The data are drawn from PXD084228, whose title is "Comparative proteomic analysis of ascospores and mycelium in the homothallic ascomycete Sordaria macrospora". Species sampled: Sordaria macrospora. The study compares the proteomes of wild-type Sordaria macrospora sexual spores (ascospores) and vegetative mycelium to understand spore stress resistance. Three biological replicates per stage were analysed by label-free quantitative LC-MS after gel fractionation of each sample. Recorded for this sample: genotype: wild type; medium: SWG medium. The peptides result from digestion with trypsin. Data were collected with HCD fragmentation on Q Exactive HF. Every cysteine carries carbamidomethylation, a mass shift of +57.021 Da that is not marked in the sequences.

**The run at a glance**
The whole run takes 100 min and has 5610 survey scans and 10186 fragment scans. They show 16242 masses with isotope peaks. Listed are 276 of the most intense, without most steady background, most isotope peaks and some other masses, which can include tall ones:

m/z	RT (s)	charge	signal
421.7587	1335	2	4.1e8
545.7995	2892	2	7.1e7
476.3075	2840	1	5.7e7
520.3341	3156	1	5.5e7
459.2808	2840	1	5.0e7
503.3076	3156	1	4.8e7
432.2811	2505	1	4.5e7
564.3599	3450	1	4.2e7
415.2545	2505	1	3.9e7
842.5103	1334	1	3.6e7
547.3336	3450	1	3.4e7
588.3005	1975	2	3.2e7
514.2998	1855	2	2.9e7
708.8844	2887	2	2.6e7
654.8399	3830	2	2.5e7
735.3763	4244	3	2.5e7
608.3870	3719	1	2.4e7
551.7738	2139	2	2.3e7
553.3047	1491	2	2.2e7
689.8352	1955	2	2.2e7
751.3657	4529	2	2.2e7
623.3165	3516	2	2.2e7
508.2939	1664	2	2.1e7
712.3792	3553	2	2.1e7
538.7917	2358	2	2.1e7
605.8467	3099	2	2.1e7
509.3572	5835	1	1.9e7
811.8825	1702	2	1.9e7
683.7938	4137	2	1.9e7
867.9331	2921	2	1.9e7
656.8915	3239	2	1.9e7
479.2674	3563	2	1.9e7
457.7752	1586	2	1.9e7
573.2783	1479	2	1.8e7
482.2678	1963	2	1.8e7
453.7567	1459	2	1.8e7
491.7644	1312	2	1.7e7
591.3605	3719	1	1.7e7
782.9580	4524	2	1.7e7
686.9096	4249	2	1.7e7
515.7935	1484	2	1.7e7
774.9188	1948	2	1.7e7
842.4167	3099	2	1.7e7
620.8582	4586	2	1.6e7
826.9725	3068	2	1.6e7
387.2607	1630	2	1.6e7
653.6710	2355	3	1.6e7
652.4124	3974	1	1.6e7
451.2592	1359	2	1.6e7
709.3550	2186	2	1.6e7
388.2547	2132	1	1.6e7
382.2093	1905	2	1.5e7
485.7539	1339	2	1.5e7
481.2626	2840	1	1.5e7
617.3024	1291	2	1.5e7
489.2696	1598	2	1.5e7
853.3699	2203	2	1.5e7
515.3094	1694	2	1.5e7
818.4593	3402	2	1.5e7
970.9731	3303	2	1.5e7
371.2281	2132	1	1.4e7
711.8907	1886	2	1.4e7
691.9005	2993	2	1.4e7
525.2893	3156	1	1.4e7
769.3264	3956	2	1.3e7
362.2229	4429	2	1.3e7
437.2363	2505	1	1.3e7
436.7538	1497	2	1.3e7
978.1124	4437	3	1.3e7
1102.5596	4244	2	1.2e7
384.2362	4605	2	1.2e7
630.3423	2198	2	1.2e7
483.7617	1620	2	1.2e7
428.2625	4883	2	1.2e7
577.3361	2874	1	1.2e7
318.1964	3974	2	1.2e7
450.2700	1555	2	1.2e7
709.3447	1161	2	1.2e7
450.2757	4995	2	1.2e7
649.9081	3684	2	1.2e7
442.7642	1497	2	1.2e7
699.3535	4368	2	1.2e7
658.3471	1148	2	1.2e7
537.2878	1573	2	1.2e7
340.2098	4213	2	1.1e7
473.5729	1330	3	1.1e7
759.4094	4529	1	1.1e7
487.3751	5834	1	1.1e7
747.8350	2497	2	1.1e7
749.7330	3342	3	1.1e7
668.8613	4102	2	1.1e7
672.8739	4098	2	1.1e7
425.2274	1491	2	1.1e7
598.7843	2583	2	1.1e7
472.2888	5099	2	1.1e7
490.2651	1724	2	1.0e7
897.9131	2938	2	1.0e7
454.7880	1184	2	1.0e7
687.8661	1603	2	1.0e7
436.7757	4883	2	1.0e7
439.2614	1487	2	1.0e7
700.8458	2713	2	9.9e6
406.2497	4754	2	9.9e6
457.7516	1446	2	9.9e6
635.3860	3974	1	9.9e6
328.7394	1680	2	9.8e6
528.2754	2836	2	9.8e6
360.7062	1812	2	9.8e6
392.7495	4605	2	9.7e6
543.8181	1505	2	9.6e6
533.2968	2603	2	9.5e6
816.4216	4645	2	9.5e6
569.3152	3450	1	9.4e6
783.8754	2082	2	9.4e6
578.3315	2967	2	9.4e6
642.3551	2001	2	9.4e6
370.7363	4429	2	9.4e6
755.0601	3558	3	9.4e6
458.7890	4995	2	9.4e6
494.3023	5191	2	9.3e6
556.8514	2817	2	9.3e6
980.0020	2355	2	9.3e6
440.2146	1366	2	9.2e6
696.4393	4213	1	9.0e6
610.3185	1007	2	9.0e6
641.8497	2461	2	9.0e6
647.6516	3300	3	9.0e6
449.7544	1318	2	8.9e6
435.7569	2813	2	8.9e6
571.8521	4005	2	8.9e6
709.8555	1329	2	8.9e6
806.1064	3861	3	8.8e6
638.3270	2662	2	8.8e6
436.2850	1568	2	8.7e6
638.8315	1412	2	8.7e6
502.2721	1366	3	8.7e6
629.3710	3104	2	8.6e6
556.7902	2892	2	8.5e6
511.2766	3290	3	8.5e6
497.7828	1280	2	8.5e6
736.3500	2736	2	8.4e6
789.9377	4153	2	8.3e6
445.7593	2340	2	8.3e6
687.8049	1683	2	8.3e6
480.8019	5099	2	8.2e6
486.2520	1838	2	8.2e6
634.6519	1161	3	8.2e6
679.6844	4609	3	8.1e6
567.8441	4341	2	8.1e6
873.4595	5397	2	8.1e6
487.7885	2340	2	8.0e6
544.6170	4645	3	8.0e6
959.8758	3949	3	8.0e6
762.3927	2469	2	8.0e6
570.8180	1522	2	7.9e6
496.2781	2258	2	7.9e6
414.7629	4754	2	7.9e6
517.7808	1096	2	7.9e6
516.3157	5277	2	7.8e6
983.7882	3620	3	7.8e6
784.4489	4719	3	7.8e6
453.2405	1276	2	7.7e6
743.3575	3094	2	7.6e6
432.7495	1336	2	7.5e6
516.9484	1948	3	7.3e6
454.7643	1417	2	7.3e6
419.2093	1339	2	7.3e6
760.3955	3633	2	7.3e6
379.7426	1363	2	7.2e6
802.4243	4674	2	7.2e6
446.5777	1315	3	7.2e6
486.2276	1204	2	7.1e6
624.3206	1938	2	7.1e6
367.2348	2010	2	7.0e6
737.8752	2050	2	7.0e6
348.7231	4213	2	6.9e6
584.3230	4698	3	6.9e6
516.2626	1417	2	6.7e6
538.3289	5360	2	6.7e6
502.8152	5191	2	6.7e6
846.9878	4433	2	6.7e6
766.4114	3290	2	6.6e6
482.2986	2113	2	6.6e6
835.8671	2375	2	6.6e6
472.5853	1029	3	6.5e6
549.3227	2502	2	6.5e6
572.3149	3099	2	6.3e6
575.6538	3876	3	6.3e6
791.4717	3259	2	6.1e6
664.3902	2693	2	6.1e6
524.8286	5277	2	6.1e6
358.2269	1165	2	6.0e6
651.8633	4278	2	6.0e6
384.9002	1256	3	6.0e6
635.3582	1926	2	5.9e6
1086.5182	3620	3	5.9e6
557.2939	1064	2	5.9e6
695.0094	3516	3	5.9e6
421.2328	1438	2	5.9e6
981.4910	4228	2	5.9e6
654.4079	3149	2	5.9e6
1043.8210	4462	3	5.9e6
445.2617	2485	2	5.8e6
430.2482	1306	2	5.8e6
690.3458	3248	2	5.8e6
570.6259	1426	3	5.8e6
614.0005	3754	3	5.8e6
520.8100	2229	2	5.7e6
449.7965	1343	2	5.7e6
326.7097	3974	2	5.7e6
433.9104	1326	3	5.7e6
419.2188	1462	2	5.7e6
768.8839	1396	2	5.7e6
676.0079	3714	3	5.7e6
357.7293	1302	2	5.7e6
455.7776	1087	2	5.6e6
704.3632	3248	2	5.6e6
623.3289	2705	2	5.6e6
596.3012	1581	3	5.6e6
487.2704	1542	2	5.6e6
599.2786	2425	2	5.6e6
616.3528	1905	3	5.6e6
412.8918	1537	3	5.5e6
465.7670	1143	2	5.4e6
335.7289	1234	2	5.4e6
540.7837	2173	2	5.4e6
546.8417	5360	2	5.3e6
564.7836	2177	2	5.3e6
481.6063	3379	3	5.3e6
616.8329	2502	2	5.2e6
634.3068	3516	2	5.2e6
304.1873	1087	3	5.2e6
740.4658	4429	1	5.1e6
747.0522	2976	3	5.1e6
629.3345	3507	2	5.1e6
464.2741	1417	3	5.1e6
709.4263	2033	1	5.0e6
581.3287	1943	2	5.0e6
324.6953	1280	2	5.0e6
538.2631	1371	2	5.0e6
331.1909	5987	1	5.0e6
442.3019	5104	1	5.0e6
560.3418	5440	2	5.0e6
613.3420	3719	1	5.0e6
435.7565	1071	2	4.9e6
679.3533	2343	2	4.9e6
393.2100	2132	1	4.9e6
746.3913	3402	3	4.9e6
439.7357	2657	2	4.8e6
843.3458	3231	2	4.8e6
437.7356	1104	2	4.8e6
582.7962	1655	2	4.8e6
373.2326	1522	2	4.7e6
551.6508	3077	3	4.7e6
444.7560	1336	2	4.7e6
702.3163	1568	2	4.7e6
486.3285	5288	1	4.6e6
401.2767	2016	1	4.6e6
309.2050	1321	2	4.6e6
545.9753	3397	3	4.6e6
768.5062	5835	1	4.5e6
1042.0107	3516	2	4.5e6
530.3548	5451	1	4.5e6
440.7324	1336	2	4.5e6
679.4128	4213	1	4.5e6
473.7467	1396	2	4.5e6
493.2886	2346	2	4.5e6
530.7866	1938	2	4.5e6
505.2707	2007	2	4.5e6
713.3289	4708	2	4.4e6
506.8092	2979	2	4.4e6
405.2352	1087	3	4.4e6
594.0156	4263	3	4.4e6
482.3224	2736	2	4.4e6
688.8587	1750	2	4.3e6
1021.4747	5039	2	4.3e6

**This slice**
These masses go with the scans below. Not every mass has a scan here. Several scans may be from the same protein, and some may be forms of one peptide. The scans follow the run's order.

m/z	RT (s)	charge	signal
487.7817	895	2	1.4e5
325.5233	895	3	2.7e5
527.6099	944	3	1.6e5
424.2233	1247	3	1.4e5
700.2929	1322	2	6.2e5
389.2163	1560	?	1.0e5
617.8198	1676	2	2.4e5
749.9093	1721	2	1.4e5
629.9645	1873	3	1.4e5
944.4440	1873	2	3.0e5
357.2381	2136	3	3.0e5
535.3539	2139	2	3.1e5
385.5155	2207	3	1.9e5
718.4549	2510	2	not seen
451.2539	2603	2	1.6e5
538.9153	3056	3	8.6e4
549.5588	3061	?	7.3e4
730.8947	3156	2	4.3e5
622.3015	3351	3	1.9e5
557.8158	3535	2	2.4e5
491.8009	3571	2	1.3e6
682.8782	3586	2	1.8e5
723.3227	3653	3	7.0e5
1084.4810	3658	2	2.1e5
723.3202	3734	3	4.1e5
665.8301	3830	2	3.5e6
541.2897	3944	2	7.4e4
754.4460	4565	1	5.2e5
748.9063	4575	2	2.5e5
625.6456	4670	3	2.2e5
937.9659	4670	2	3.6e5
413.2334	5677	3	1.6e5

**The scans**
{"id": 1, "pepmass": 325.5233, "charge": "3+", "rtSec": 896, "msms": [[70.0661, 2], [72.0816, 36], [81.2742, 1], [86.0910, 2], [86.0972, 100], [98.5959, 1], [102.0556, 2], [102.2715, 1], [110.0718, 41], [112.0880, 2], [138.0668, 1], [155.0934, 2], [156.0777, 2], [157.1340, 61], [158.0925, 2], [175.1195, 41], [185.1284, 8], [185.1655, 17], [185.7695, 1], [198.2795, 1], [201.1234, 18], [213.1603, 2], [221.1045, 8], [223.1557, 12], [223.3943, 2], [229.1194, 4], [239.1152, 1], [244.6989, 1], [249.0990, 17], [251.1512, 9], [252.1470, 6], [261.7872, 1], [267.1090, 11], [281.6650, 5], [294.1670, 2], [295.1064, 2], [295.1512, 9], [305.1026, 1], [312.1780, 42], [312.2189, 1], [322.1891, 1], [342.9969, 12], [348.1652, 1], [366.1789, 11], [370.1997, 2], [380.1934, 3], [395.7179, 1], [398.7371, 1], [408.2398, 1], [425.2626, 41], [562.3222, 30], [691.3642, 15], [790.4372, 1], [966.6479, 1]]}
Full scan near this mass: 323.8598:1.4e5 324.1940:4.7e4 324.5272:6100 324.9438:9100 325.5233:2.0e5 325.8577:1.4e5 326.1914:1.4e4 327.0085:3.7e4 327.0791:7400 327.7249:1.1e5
Ion assignments:
175.1195,y1
312.1780,y2
425.2626,y3
562.3222,y4
281.6650,y4++
691.3642,y5
790.4372,y6
395.7179,y6++
185.1284,b2
158.0925,y1-NH3
294.1670,y2-H2O
295.1512,y2-NH3
408.2398,y3-NH3
157.1340,a2
185.1655,internal LV-CO
201.1234,internal VE-CO
213.1603,internal LV
223.1557,internal HI-CO
229.1194,internal VE
239.1152,internal EH-CO
249.0990,internal EH-H2O
251.1512,internal HI
267.1090,internal EH
348.1652,internal VEH-H2O
366.1789,internal VEH
380.1934,internal EHI
72.0816,immonium V
86.0972,immonium L/I
102.0556,immonium E
110.0718,immonium H
112.0880,immonium R-NH3
Call: ALVEHIHR (0.99)

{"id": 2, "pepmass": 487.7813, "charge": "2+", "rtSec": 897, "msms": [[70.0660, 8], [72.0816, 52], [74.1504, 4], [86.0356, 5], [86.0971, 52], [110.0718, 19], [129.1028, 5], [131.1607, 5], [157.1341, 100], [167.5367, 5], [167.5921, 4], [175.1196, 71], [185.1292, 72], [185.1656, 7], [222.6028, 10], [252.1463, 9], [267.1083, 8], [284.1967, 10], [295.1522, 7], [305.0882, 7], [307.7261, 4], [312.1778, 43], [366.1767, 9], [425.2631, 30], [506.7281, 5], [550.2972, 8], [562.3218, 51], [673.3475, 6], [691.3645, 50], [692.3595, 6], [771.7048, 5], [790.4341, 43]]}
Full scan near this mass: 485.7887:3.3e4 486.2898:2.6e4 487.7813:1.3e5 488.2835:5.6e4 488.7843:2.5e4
The same neutral mass as scan 1, at another charge and at about the same time. Recurring here: scan 1's b2, y1, y2, y3, y4, y5 and y6.
Ion assignments:
175.1196,y1
312.1778,y2
425.2631,y3
562.3218,y4
691.3645,y5
790.4341,y6
185.1292,b2
284.1967,b3
550.2972,b5
295.1522,y2-NH3
673.3475,y5-H2O
157.1341,a2
267.1083,internal EH
366.1767,internal VEH
72.0816,immonium V
86.0971,immonium L/I
110.0718,immonium H
Call: ALVEHIHR (0.99)

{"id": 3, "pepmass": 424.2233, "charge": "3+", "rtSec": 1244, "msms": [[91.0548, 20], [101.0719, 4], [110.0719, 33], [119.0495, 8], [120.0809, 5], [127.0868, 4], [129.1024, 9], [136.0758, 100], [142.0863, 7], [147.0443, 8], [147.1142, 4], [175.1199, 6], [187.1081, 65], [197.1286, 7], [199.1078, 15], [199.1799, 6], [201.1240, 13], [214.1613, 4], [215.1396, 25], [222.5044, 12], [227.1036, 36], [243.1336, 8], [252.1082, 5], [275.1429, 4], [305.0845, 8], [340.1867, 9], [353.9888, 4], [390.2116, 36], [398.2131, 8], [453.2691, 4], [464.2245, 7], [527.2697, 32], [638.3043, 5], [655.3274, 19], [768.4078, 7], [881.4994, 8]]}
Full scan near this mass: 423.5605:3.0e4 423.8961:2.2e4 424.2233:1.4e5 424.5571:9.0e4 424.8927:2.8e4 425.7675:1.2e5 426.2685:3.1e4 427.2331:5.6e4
Ion assignments:
175.1199,y1
390.2116,y4
527.2697,y5
655.3274,y6
768.4078,y7
881.4994,y8
638.3043,y6-NH3
199.1078,internal PE-CO
215.1396,internal EL-CO
227.1036,internal PE
243.1336,internal EL
340.1867,internal PEL
453.2691,internal PELL
101.0719,immonium Q
110.0719,immonium H
136.0758,immonium Y
Call: YPELLQHGSAR (0.99)

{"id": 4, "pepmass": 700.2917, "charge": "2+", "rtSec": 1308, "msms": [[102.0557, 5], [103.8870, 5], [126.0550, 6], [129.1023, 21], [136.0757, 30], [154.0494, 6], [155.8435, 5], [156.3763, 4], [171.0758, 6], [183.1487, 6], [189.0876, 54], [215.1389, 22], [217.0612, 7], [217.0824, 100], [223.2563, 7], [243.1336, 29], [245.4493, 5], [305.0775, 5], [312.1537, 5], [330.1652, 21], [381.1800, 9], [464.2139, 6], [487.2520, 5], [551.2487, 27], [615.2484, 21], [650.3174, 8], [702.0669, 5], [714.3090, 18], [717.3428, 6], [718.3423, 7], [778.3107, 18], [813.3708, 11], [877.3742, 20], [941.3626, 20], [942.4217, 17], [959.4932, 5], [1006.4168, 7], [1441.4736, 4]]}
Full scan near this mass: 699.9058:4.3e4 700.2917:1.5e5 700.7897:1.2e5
Ion assignments:
381.1800,y3
615.2484,y5
778.3107,y6
941.3626,y7
217.0824,b2
330.1652,b3
129.1023,y1-H2O
464.2139,y4-CH4SO
551.2487,y5-CH4SO
714.3090,y6-CH4SO
877.3742,y7-CH4SO
1006.4168,y8-CH4SO
312.1537,b3-H2O
189.0876,a2
215.1389,internal EL-CO
243.1336,internal EL
102.0557,immonium E
136.0757,immonium Y
Call: SELEYYSM[Oxidation]M[Oxidation]SK (0.99)

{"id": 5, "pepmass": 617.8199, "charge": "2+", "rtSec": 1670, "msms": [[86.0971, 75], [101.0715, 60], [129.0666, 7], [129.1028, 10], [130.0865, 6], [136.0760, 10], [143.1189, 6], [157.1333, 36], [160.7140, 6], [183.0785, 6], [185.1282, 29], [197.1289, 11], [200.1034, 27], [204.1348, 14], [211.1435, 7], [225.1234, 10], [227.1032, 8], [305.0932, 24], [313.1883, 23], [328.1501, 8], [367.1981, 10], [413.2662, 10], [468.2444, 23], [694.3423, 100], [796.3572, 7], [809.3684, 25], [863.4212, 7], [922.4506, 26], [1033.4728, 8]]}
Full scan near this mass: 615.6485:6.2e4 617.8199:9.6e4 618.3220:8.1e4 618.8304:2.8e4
Ion assignments:
204.1348,y2
367.1981,y3
468.2444,y4
694.3423,y6
809.3684,y7
922.4506,y8
185.1282,b2
313.1883,b3
129.1028,y1-H2O
130.0865,y1-NH3
1033.4728,y9-NH3
157.1333,a2
200.1034,internal AQ
227.1032,internal PE
328.1501,internal PET
86.0971,immonium L/I
101.0715,immonium Q
136.0760,immonium Y
Call: LAQLDPETYGK (0.99)

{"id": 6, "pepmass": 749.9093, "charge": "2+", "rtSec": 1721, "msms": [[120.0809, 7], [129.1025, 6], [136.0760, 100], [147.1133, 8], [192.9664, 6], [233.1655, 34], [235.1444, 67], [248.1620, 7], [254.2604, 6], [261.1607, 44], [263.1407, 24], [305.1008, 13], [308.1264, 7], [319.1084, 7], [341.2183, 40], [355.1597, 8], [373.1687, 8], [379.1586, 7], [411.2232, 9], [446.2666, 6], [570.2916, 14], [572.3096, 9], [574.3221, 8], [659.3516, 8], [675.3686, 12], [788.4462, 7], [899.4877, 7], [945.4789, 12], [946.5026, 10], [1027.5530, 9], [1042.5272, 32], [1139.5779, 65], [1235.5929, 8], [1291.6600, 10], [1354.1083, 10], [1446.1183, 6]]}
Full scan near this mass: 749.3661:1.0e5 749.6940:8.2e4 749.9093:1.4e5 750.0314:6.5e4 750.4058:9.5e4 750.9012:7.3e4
Ion assignments:
572.3096,y5
659.3516,y6
945.4789,y9
1042.5272,y10
1139.5779,y11
570.2916,y11++
261.1607,b2
233.1655,a2
120.0809,immonium F
Call: IFVPPGTQSPAQTR (0.90)
Another precursor seems to contribute: YVECSALTQEGLK (2+), giving y1 147.1133, b2 263.1407, y5 574.3221, y6 675.3686, y7 788.4462, y11 1235.5929

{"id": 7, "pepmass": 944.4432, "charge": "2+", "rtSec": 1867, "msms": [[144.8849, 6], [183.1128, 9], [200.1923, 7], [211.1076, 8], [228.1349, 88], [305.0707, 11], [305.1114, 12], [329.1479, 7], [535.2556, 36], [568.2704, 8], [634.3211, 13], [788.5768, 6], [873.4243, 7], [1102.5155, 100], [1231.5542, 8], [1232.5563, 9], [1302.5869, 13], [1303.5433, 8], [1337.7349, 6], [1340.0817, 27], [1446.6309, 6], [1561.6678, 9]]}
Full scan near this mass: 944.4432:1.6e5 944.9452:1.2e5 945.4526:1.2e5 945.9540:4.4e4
Ion assignments:
535.2556,y4
634.3211,y5
1102.5155,y9
1231.5542,y10
1302.5869,y11
1446.6309,y13
1561.6678,y14
228.1349,b2
873.4243,y7-H2O
211.1076,b2-NH3
568.2704,b6-H2O
1232.5563,y10 M+1
Call: LNVDGSAEPNEQVCLDK (0.99)

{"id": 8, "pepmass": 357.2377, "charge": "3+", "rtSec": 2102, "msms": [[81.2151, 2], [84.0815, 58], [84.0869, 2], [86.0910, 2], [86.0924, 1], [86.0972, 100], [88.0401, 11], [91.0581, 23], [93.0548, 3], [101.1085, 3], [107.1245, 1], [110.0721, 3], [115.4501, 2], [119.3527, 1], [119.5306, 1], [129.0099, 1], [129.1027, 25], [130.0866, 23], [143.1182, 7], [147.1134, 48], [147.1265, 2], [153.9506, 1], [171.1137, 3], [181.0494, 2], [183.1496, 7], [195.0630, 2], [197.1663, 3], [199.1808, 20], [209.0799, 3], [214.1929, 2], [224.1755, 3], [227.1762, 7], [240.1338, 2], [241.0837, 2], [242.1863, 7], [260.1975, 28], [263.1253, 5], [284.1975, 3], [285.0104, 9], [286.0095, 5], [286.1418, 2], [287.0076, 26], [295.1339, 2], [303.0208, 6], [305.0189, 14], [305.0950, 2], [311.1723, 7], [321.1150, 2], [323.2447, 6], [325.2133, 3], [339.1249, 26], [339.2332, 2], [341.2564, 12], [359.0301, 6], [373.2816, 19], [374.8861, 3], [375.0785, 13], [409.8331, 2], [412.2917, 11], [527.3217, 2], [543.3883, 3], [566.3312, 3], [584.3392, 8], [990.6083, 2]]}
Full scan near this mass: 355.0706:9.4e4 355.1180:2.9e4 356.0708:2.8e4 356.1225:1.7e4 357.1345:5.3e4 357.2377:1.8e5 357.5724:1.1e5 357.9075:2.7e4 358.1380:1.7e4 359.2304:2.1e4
Ion assignments:
147.1134,y1
260.1975,y2
373.2816,y3
543.3883,y5
242.1863,b2
341.2564,b3
412.2917,b4
527.3217,b5
584.3392,b6
129.1027,y1-H2O
130.0866,y1-NH3
224.1755,b2-H2O
323.2447,b3-H2O
566.3312,b6-H2O
101.1085,a1
214.1929,a2
143.1182,internal VA-CO
171.1137,internal VA
199.1808,internal LI-CO
227.1762,internal LI
284.1975,internal LVA
286.1418,internal VAD
84.0815,immonium K-NH3
86.0972,immonium L/I
88.0401,immonium D
Call: KLVADGLIIK (0.99)

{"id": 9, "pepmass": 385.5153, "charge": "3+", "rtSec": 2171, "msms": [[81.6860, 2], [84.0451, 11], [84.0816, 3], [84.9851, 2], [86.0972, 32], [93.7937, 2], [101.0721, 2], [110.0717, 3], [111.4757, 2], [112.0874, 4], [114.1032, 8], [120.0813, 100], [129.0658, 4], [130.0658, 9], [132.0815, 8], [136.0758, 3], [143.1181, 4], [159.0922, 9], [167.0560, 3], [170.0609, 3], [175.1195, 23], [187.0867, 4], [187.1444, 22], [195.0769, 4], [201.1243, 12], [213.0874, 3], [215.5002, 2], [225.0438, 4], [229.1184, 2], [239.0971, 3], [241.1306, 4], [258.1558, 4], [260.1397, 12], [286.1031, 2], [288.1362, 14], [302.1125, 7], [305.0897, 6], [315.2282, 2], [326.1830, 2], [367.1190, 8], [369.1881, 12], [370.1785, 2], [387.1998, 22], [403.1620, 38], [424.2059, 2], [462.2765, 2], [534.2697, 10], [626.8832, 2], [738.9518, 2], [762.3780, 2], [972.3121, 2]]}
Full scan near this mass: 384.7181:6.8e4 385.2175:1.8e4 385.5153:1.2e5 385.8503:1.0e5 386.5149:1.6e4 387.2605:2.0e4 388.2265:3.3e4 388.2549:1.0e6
Ion assignments: no assignments
Call: unassigned

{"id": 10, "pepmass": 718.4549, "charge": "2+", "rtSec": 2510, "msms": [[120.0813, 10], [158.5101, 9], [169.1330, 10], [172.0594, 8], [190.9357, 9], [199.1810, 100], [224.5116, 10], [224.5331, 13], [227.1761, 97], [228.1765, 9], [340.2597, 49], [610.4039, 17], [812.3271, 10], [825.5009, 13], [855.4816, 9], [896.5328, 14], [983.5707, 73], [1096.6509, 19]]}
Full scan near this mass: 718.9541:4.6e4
Ion assignments:
610.4039,y5
825.5009,y7
896.5328,y8
983.5707,y9
1096.6509,y10
227.1761,b2
340.2597,b3
199.1810,a2
Call: LILISANTPPLRK (0.99)

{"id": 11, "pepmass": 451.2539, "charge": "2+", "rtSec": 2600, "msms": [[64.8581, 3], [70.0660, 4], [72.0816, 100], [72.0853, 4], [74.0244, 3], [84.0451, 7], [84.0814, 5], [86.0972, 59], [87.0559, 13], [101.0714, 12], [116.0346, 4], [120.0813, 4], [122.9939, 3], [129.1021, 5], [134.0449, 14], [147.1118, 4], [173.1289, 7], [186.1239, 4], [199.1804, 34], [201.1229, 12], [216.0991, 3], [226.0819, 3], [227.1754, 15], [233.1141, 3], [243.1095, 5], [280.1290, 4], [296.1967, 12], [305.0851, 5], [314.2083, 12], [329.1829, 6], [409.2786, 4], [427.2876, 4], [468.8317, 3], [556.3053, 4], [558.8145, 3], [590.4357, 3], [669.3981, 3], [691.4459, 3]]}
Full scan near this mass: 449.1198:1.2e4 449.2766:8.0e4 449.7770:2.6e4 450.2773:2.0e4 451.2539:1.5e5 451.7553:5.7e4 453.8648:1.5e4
Ion assignments:
134.0449,y1
233.1141,y2
227.1754,b2
314.2083,b3
427.2876,b4
669.3981,b6
116.0346,y1-H2O
296.1967,b3-H2O
409.2786,b4-H2O
199.1804,a2
173.1289,internal IS-CO
201.1229,internal IS
243.1095,internal QN
329.1829,internal SLQ
72.0816,immonium V
84.0451,immonium Q-NH3
86.0972,immonium L/I
87.0559,immonium N
101.0714,immonium Q
Call: IISLQNVD (0.99)

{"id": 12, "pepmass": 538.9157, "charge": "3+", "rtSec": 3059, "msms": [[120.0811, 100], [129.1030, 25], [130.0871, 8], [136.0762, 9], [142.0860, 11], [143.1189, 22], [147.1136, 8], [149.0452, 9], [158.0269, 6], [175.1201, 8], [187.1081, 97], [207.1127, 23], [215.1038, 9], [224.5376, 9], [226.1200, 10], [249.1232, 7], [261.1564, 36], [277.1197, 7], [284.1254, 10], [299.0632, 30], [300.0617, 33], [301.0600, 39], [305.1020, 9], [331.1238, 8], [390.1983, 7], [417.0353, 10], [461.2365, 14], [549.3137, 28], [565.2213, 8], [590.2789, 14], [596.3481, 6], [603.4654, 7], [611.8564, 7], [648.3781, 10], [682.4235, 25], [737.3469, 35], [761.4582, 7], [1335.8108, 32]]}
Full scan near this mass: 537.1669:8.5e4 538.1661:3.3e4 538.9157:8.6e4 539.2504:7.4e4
Ion assignments:
147.1136,y1
261.1564,y2
390.1983,y3
461.2365,y4
590.2789,y5
737.3469,y6
215.1038,b2
129.1030,y1-H2O
130.0871,y1-NH3
284.1254,b3-H2O
187.1081,a2
249.1232,internal FT
277.1197,internal FE
331.1238,internal TND
120.0811,immonium F
Call: DVSFTNDVFEAENK (0.99)

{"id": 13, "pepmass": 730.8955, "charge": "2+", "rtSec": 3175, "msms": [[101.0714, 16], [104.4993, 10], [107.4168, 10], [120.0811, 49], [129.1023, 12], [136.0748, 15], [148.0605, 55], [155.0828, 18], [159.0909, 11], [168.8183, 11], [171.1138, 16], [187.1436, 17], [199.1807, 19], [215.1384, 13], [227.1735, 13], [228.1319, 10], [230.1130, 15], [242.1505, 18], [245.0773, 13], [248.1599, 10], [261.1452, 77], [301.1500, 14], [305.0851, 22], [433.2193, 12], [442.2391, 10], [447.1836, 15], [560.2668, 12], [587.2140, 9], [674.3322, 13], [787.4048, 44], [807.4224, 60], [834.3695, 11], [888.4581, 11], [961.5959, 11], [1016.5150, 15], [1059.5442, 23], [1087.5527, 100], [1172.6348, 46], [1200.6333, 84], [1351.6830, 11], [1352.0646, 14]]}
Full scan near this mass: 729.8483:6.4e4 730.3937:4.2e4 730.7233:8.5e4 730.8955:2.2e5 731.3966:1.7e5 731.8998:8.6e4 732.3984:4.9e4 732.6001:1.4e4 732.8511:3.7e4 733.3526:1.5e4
Ion assignments:
148.0605,y1
261.1452,y2
433.2193,b3
674.3322,b6
787.4048,b7
888.4581,b8
1016.5150,b9
1087.5527,b10
1200.6333,b11
1172.6348,a11
155.0828,internal PG
187.1436,internal LT-CO
199.1807,internal LL-CO
215.1384,internal LT
227.1735,internal LL
230.1130,internal TQ
301.1500,internal TQA
101.0714,immonium Q
120.0811,immonium F
Call: FREPGSLTQALLE (0.99)

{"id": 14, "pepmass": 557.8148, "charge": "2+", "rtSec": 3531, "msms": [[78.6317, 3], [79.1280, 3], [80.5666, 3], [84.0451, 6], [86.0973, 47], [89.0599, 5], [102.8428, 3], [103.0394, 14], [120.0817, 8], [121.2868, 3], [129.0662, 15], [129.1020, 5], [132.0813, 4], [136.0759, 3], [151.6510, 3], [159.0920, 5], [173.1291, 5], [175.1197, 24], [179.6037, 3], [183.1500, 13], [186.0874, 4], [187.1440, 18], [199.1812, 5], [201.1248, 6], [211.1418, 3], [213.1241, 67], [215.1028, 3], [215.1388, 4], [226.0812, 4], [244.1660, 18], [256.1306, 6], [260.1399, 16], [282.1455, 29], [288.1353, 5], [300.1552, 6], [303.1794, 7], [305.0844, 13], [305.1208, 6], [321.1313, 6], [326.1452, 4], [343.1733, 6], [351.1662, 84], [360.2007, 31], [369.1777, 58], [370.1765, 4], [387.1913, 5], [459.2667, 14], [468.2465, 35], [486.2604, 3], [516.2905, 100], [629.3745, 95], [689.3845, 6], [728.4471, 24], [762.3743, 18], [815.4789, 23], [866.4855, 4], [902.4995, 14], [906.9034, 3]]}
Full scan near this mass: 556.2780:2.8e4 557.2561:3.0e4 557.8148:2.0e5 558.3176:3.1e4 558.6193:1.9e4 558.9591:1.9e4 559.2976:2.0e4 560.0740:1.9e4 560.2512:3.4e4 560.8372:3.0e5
Ion assignments:
175.1197,y1
303.1794,y2
360.2007,y3
459.2667,y4
516.2905,y5
629.3745,y6
728.4471,y7
815.4789,y8
902.4995,y9
213.1241,b2
300.1552,b3
387.1913,b4
486.2604,b5
343.1733,y3-NH3
282.1455,b3-H2O
369.1777,b4-H2O
468.2465,b5-H2O
186.0874,internal GQ
84.0451,immonium Q-NH3
86.0973,immonium L/I
Call: [Formyl]-LASSVLGVGQR (0.90)

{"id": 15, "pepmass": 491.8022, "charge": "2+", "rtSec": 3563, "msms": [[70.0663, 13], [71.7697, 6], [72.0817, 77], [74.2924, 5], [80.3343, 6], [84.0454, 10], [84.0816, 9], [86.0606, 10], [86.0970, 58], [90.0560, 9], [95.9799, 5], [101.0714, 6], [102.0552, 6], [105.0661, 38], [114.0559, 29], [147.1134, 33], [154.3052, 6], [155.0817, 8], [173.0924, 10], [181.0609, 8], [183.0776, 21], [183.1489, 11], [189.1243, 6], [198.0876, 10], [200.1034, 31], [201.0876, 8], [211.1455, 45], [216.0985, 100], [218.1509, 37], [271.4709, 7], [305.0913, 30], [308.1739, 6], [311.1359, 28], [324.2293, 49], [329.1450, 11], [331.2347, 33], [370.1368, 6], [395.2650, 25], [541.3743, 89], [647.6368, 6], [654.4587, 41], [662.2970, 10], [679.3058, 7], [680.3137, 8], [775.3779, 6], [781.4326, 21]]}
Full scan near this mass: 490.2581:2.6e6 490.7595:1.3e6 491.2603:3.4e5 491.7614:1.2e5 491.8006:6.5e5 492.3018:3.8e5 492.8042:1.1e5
Ion assignments:
147.1134,y1
218.1509,y2
331.2347,y3
541.3743,y5
654.4587,y6
114.0559,b1
201.0876,b2
329.1450,b3
183.0776,b2-H2O
311.1359,b3-H2O
86.0606,a1
173.0924,a2
183.1489,internal LP-CO
198.0876,internal SQ-H2O
211.1455,internal LP
216.0985,internal SQ
324.2293,internal LPL
395.2650,internal PLLA
70.0663,immonium P
84.0454,immonium Q-NH3
84.0816,immonium K-NH3
86.0970,immonium L/I
101.0714,immonium Q
Call: [Acetyl]-ASQLPLLAK (0.99)

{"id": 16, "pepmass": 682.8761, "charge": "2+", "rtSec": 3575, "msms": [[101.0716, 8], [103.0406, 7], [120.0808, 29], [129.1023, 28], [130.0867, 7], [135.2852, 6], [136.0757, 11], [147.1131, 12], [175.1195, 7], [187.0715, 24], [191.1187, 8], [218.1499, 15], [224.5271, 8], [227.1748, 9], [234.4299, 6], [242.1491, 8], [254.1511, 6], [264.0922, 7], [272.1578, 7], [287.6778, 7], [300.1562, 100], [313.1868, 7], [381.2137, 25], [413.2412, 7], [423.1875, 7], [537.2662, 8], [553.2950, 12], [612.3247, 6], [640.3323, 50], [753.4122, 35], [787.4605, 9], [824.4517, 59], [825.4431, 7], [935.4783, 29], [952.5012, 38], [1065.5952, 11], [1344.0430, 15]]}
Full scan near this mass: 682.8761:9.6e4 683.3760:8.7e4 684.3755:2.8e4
Ion assignments:
147.1131,y1
218.1499,y2
381.2137,y3
553.2950,y5
640.3323,y6
753.4122,y7
824.4517,y8
952.5012,y9
1065.5952,y10
187.0715,b2
300.1562,b3
413.2412,b4
129.1023,y1-H2O
130.0867,y1-NH3
935.4783,y9-NH3
272.1578,a3
227.1748,internal LL
242.1491,internal LQ
313.1868,internal LQA
423.1875,internal STAY
101.0716,immonium Q
136.0757,immonium Y
Call: ADLLQAISTAYAK (0.99)

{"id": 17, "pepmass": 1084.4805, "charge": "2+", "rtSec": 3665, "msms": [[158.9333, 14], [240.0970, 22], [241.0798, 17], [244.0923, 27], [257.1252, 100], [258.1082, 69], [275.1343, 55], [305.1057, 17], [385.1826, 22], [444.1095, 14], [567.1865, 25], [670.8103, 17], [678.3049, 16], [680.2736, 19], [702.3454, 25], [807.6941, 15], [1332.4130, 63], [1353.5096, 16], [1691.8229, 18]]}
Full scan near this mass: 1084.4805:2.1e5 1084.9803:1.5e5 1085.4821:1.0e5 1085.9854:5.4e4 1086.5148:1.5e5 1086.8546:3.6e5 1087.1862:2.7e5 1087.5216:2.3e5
Ion assignments:
275.1343,y2
702.3454,y6
567.1865,b5
680.2736,b6
1353.5096,b13
257.1252,y2-H2O
258.1082,y2-NH3
385.1826,y3-H2O
244.0923,internal DAG
Call: CSTM[Oxidation]AILDAGDSDILADQQQ (0.90)

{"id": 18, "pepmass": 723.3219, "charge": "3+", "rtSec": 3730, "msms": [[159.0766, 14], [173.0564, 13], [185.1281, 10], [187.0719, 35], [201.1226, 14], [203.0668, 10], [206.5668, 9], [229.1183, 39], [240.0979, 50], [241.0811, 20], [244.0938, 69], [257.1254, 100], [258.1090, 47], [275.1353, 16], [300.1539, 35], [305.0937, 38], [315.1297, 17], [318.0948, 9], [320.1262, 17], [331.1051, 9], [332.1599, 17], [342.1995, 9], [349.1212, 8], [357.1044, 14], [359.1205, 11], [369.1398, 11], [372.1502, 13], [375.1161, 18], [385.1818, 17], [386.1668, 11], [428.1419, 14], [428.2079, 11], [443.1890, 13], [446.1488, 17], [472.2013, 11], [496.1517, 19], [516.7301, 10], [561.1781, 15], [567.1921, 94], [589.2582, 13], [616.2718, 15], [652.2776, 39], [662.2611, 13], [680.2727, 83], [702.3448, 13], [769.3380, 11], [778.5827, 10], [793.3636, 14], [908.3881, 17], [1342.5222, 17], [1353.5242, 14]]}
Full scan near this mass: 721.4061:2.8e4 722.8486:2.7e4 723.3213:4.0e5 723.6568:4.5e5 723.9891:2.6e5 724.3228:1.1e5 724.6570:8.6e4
Same neutral mass as scan 17, in a different charge state. Shared peaks include that scan's b5, b6, b13, y2 and y6.
Ion assignments:
275.1353,y2
589.2582,y5
702.3448,y6
349.1212,b3
496.1517,b4
567.1921,b5
680.2727,b6
793.3636,b7
908.3881,b8
1353.5242,b13
257.1254,y2-H2O
258.1090,y2-NH3
385.1818,y3-H2O
386.1668,y3-NH3
331.1051,b3-H2O
662.2611,b6-H2O
652.2776,a6
244.0938,internal DAG
300.1539,internal LDA
315.1297,internal ADQ
318.0948,internal DSD
320.1262,internal TM[Oxidation]A
359.1205,internal DAGD
372.1502,internal DQQ
375.1161,internal GDSD
443.1890,internal ADQQ
Call: CSTM[Oxidation]AILDAGDSDILADQQQ (0.99)

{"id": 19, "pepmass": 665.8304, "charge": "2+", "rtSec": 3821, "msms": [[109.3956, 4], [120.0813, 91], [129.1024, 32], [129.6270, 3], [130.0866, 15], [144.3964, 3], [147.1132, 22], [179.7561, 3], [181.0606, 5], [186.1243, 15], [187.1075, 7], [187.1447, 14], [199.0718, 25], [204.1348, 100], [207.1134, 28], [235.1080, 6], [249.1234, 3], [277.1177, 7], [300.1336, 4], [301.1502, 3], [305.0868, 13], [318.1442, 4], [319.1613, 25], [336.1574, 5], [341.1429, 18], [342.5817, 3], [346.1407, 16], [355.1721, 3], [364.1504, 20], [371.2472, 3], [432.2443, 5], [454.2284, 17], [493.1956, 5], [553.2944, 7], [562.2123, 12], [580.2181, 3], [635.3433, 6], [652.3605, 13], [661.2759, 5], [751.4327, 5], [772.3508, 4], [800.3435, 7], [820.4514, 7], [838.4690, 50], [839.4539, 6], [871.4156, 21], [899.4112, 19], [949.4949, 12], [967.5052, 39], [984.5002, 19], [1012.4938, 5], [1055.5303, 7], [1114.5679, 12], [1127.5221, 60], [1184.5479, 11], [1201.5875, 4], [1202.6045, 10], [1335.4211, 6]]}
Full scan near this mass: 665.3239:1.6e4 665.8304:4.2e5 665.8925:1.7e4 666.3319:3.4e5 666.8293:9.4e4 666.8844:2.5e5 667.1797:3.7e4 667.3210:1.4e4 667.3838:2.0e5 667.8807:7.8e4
Ion assignments:
147.1132,y1
204.1348,y2
235.1080,b2
1127.5221,b9
1184.5479,b10
129.1024,y1-H2O
130.0866,y1-NH3
186.1243,y2-H2O
187.1075,y2-NH3
318.1442,b3-CH4SO
207.1134,a2
249.1234,internal EF-CO
277.1177,internal EF
120.0813,immonium F
Call: FSM[Oxidation]RLAEEFGK (0.45)

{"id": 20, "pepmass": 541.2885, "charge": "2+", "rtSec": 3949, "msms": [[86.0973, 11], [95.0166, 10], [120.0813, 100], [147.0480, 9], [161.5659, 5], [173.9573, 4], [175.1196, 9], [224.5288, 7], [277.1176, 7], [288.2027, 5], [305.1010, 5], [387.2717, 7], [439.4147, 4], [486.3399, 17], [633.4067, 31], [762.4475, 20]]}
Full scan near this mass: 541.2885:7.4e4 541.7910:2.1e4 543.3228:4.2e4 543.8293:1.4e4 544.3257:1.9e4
Ion assignments:
175.1196,y1
288.2027,y2
387.2717,y3
486.3399,y4
633.4067,y5
762.4475,y6
277.1176,internal FE
86.0973,immonium L/I
120.0813,immonium F
Call: DGFEFVVLR (0.99)

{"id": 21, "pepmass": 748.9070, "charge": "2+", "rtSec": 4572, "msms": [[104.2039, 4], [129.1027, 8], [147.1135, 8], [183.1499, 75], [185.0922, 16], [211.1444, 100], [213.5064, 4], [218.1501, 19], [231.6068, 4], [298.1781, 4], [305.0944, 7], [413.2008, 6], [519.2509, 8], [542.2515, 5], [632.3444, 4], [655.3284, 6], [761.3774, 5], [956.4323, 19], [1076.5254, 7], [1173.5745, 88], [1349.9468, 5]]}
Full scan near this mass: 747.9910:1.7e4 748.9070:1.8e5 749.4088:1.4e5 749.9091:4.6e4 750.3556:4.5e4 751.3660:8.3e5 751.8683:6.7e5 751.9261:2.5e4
Ion assignments:
147.1135,y1
218.1501,y2
519.2509,y4
632.3444,y5
761.3774,y6
1076.5254,y9
1173.5745,y10
211.1444,b2
129.1027,y1-H2O
183.1499,a2
185.0922,internal PS
298.1781,internal IPS
413.2008,internal PSLD
655.3284,internal PSLDEL
Call: LPIPSLDELWDAK (0.99)

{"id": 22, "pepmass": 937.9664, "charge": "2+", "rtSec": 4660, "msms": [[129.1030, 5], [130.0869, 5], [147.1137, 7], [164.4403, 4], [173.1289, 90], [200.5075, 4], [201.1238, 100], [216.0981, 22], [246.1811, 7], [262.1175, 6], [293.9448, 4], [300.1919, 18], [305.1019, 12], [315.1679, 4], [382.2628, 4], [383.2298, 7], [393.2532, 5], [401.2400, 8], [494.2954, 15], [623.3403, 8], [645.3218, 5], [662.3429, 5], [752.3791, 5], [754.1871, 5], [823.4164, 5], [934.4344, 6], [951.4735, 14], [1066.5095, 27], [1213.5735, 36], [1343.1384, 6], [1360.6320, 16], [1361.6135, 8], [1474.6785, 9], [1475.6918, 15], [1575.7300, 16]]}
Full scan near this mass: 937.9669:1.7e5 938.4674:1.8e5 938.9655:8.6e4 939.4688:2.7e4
Ion assignments:
147.1137,y1
246.1811,y2
393.2532,y3
494.2954,y4
623.3403,y5
752.3791,y6
823.4164,y7
951.4735,y8
1066.5095,y9
1213.5735,y10
1360.6320,y11
1474.6785,y12
1575.7300,y13
201.1238,b2
300.1919,b3
401.2400,b4
662.3429,b6
129.1030,y1-H2O
130.0869,y1-NH3
934.4344,y8-NH3
383.2298,b4-H2O
645.3218,b6-NH3
173.1289,a2
216.0981,internal TN
262.1175,internal NF
315.1679,internal VTN
1475.6918,y12 M+1
Call: SLVTNFFDQAEETFVK (0.99)

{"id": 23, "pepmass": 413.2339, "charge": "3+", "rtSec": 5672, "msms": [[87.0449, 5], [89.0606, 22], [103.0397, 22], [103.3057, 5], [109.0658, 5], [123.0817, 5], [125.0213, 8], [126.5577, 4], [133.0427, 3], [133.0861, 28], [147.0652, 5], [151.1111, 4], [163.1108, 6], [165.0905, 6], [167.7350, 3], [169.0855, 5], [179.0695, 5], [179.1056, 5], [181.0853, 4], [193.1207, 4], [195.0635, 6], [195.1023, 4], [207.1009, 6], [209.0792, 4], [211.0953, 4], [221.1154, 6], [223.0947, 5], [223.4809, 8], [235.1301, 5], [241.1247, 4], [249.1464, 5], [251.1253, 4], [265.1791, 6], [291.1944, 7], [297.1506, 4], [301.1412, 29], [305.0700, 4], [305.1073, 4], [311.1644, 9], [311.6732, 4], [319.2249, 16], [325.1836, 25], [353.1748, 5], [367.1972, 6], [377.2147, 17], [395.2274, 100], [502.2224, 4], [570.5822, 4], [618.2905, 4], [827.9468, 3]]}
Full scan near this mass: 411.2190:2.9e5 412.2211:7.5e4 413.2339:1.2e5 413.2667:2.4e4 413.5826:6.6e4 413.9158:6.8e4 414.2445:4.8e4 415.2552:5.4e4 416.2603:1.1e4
Ion assignments: no assignments
Call: no reliable match

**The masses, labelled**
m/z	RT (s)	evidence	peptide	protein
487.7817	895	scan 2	ALVEHIHR	Ribosomal protein L19 (A0A8S8ZZE1)
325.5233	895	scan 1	ALVEHIHR	Ribosomal protein L19 (A0A8S8ZZE1)
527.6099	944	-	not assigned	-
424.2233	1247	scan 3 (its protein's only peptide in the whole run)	YPELLQHGSAR	NADH-ubiquinone oxidoreductase 17.8 kDa subunit (A0A8S9A4D7) (rests on one peptide)
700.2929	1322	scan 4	SELEYYSM[Oxidation]M[Oxidation]SK	Ribosomal protein eL8/eL30/eS12/Gadd45 domain-containing protein (A0A8S8ZXR1)
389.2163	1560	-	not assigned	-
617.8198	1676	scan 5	LAQLDPETYGK	URA5
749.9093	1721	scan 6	IFVPPGTQSPAQTR	LSM1
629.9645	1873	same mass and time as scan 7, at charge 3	LNVDGSAEPNEQVCLDK	HPt domain-containing protein (A0A8S8ZMH7)
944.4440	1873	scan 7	LNVDGSAEPNEQVCLDK	HPt domain-containing protein (A0A8S8ZMH7)
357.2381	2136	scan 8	KLVADGLIIK	Ribosomal protein L19 (A0A8S8ZZE1)
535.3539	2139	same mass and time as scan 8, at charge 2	KLVADGLIIK	Ribosomal protein L19 (A0A8S8ZZE1)
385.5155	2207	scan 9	not assigned	-
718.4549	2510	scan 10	LILISANTPPLRK	Ribosomal protein eL8/eL30/eS12/Gadd45 domain-containing protein (A0A8S8ZXR1)
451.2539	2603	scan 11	IISLQNVD	Uncharacterized protein (A0A8S8ZPH0)
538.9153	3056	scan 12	DVSFTNDVFEAENK	Nudix hydrolase domain-containing protein (A0A8S8ZXD2)
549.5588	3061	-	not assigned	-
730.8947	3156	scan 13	FREPGSLTQALLE	Nudix hydrolase domain-containing protein (A0A8S8ZXD2)
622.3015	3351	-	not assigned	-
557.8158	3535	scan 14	[Formyl]-LASSVLGVGQR	Ribosomal protein L19 (A0A8S8ZZE1)
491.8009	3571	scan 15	[Acetyl]-ASQLPLLAK	Nudix hydrolase domain-containing protein (A0A8S8ZXD2)
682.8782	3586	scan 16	ADLLQAISTAYAK	URA5
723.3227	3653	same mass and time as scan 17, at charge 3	CSTM[Oxidation]AILDAGDSDILADQQQ	Ribosomal protein eL8/eL30/eS12/Gadd45 domain-containing protein (A0A8S8ZXR1)
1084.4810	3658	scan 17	CSTM[Oxidation]AILDAGDSDILADQQQ	Ribosomal protein eL8/eL30/eS12/Gadd45 domain-containing protein (A0A8S8ZXR1)
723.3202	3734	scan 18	CSTM[Oxidation]AILDAGDSDILADQQQ	Ribosomal protein eL8/eL30/eS12/Gadd45 domain-containing protein (A0A8S8ZXR1)
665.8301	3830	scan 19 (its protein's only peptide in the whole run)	FSM[Oxidation]RLAEEFGK (only a guess)	Glucose-methanol-choline oxidoreductase N-terminal domain-containing protein (A0A8S8ZJ80), if the peptide is right (rests on one peptide)
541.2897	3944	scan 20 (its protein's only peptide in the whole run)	DGFEFVVLR	Elongin-C (A0A8S8ZSK5) (rests on one peptide)
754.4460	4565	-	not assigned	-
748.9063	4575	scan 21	LPIPSLDELWDAK	Uncharacterized protein (A0A8S8ZPH0)
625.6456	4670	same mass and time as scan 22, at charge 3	SLVTNFFDQAEETFVK	HPt domain-containing protein (A0A8S8ZMH7)
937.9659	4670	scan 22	SLVTNFFDQAEETFVK	HPt domain-containing protein (A0A8S8ZMH7)
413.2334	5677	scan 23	not assigned	-

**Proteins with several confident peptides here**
- Scans 1, 2, 8 and 14: 3 peptides of Ribosomal protein L19 (SMACR_12706, A0A8S8ZZE1). These scans cover residues 10-20, 43-52 and 137-144 of its 192 residues.
- Scans 4, 10, 17 and 18: 3 peptides of Ribosomal protein eL8/eL30/eS12/Gadd45 domain-containing protein (SMACR_05515, A0A8S8ZXR1). These scans cover residues 44-67 and 90-109 of its 109 residues.
- Scans 5 and 16: 2 peptides of Orotate phosphoribosyltransferase (URA5, P18904). These scans cover residues 45-57 and 91-101 of its 232 residues.
- Scans 7 and 22: 2 peptides of HPt domain-containing protein (SMACR_06235, A0A8S8ZMH7). These scans cover residues 44-59 and 111-127 of its 159 residues.
- Scans 11 and 21: 2 peptides of Uncharacterized protein (SMACR_08309, A0A8S8ZPH0). These scans cover residues 102-114 and 158-165 of its 165 residues.
- Scans 12, 13 and 15: 3 peptides of Nudix hydrolase domain-containing protein (SMACR_00549, A0A8S8ZXD2). These scans cover residues 2-10, 76-89 and 151-163 of its 163 residues.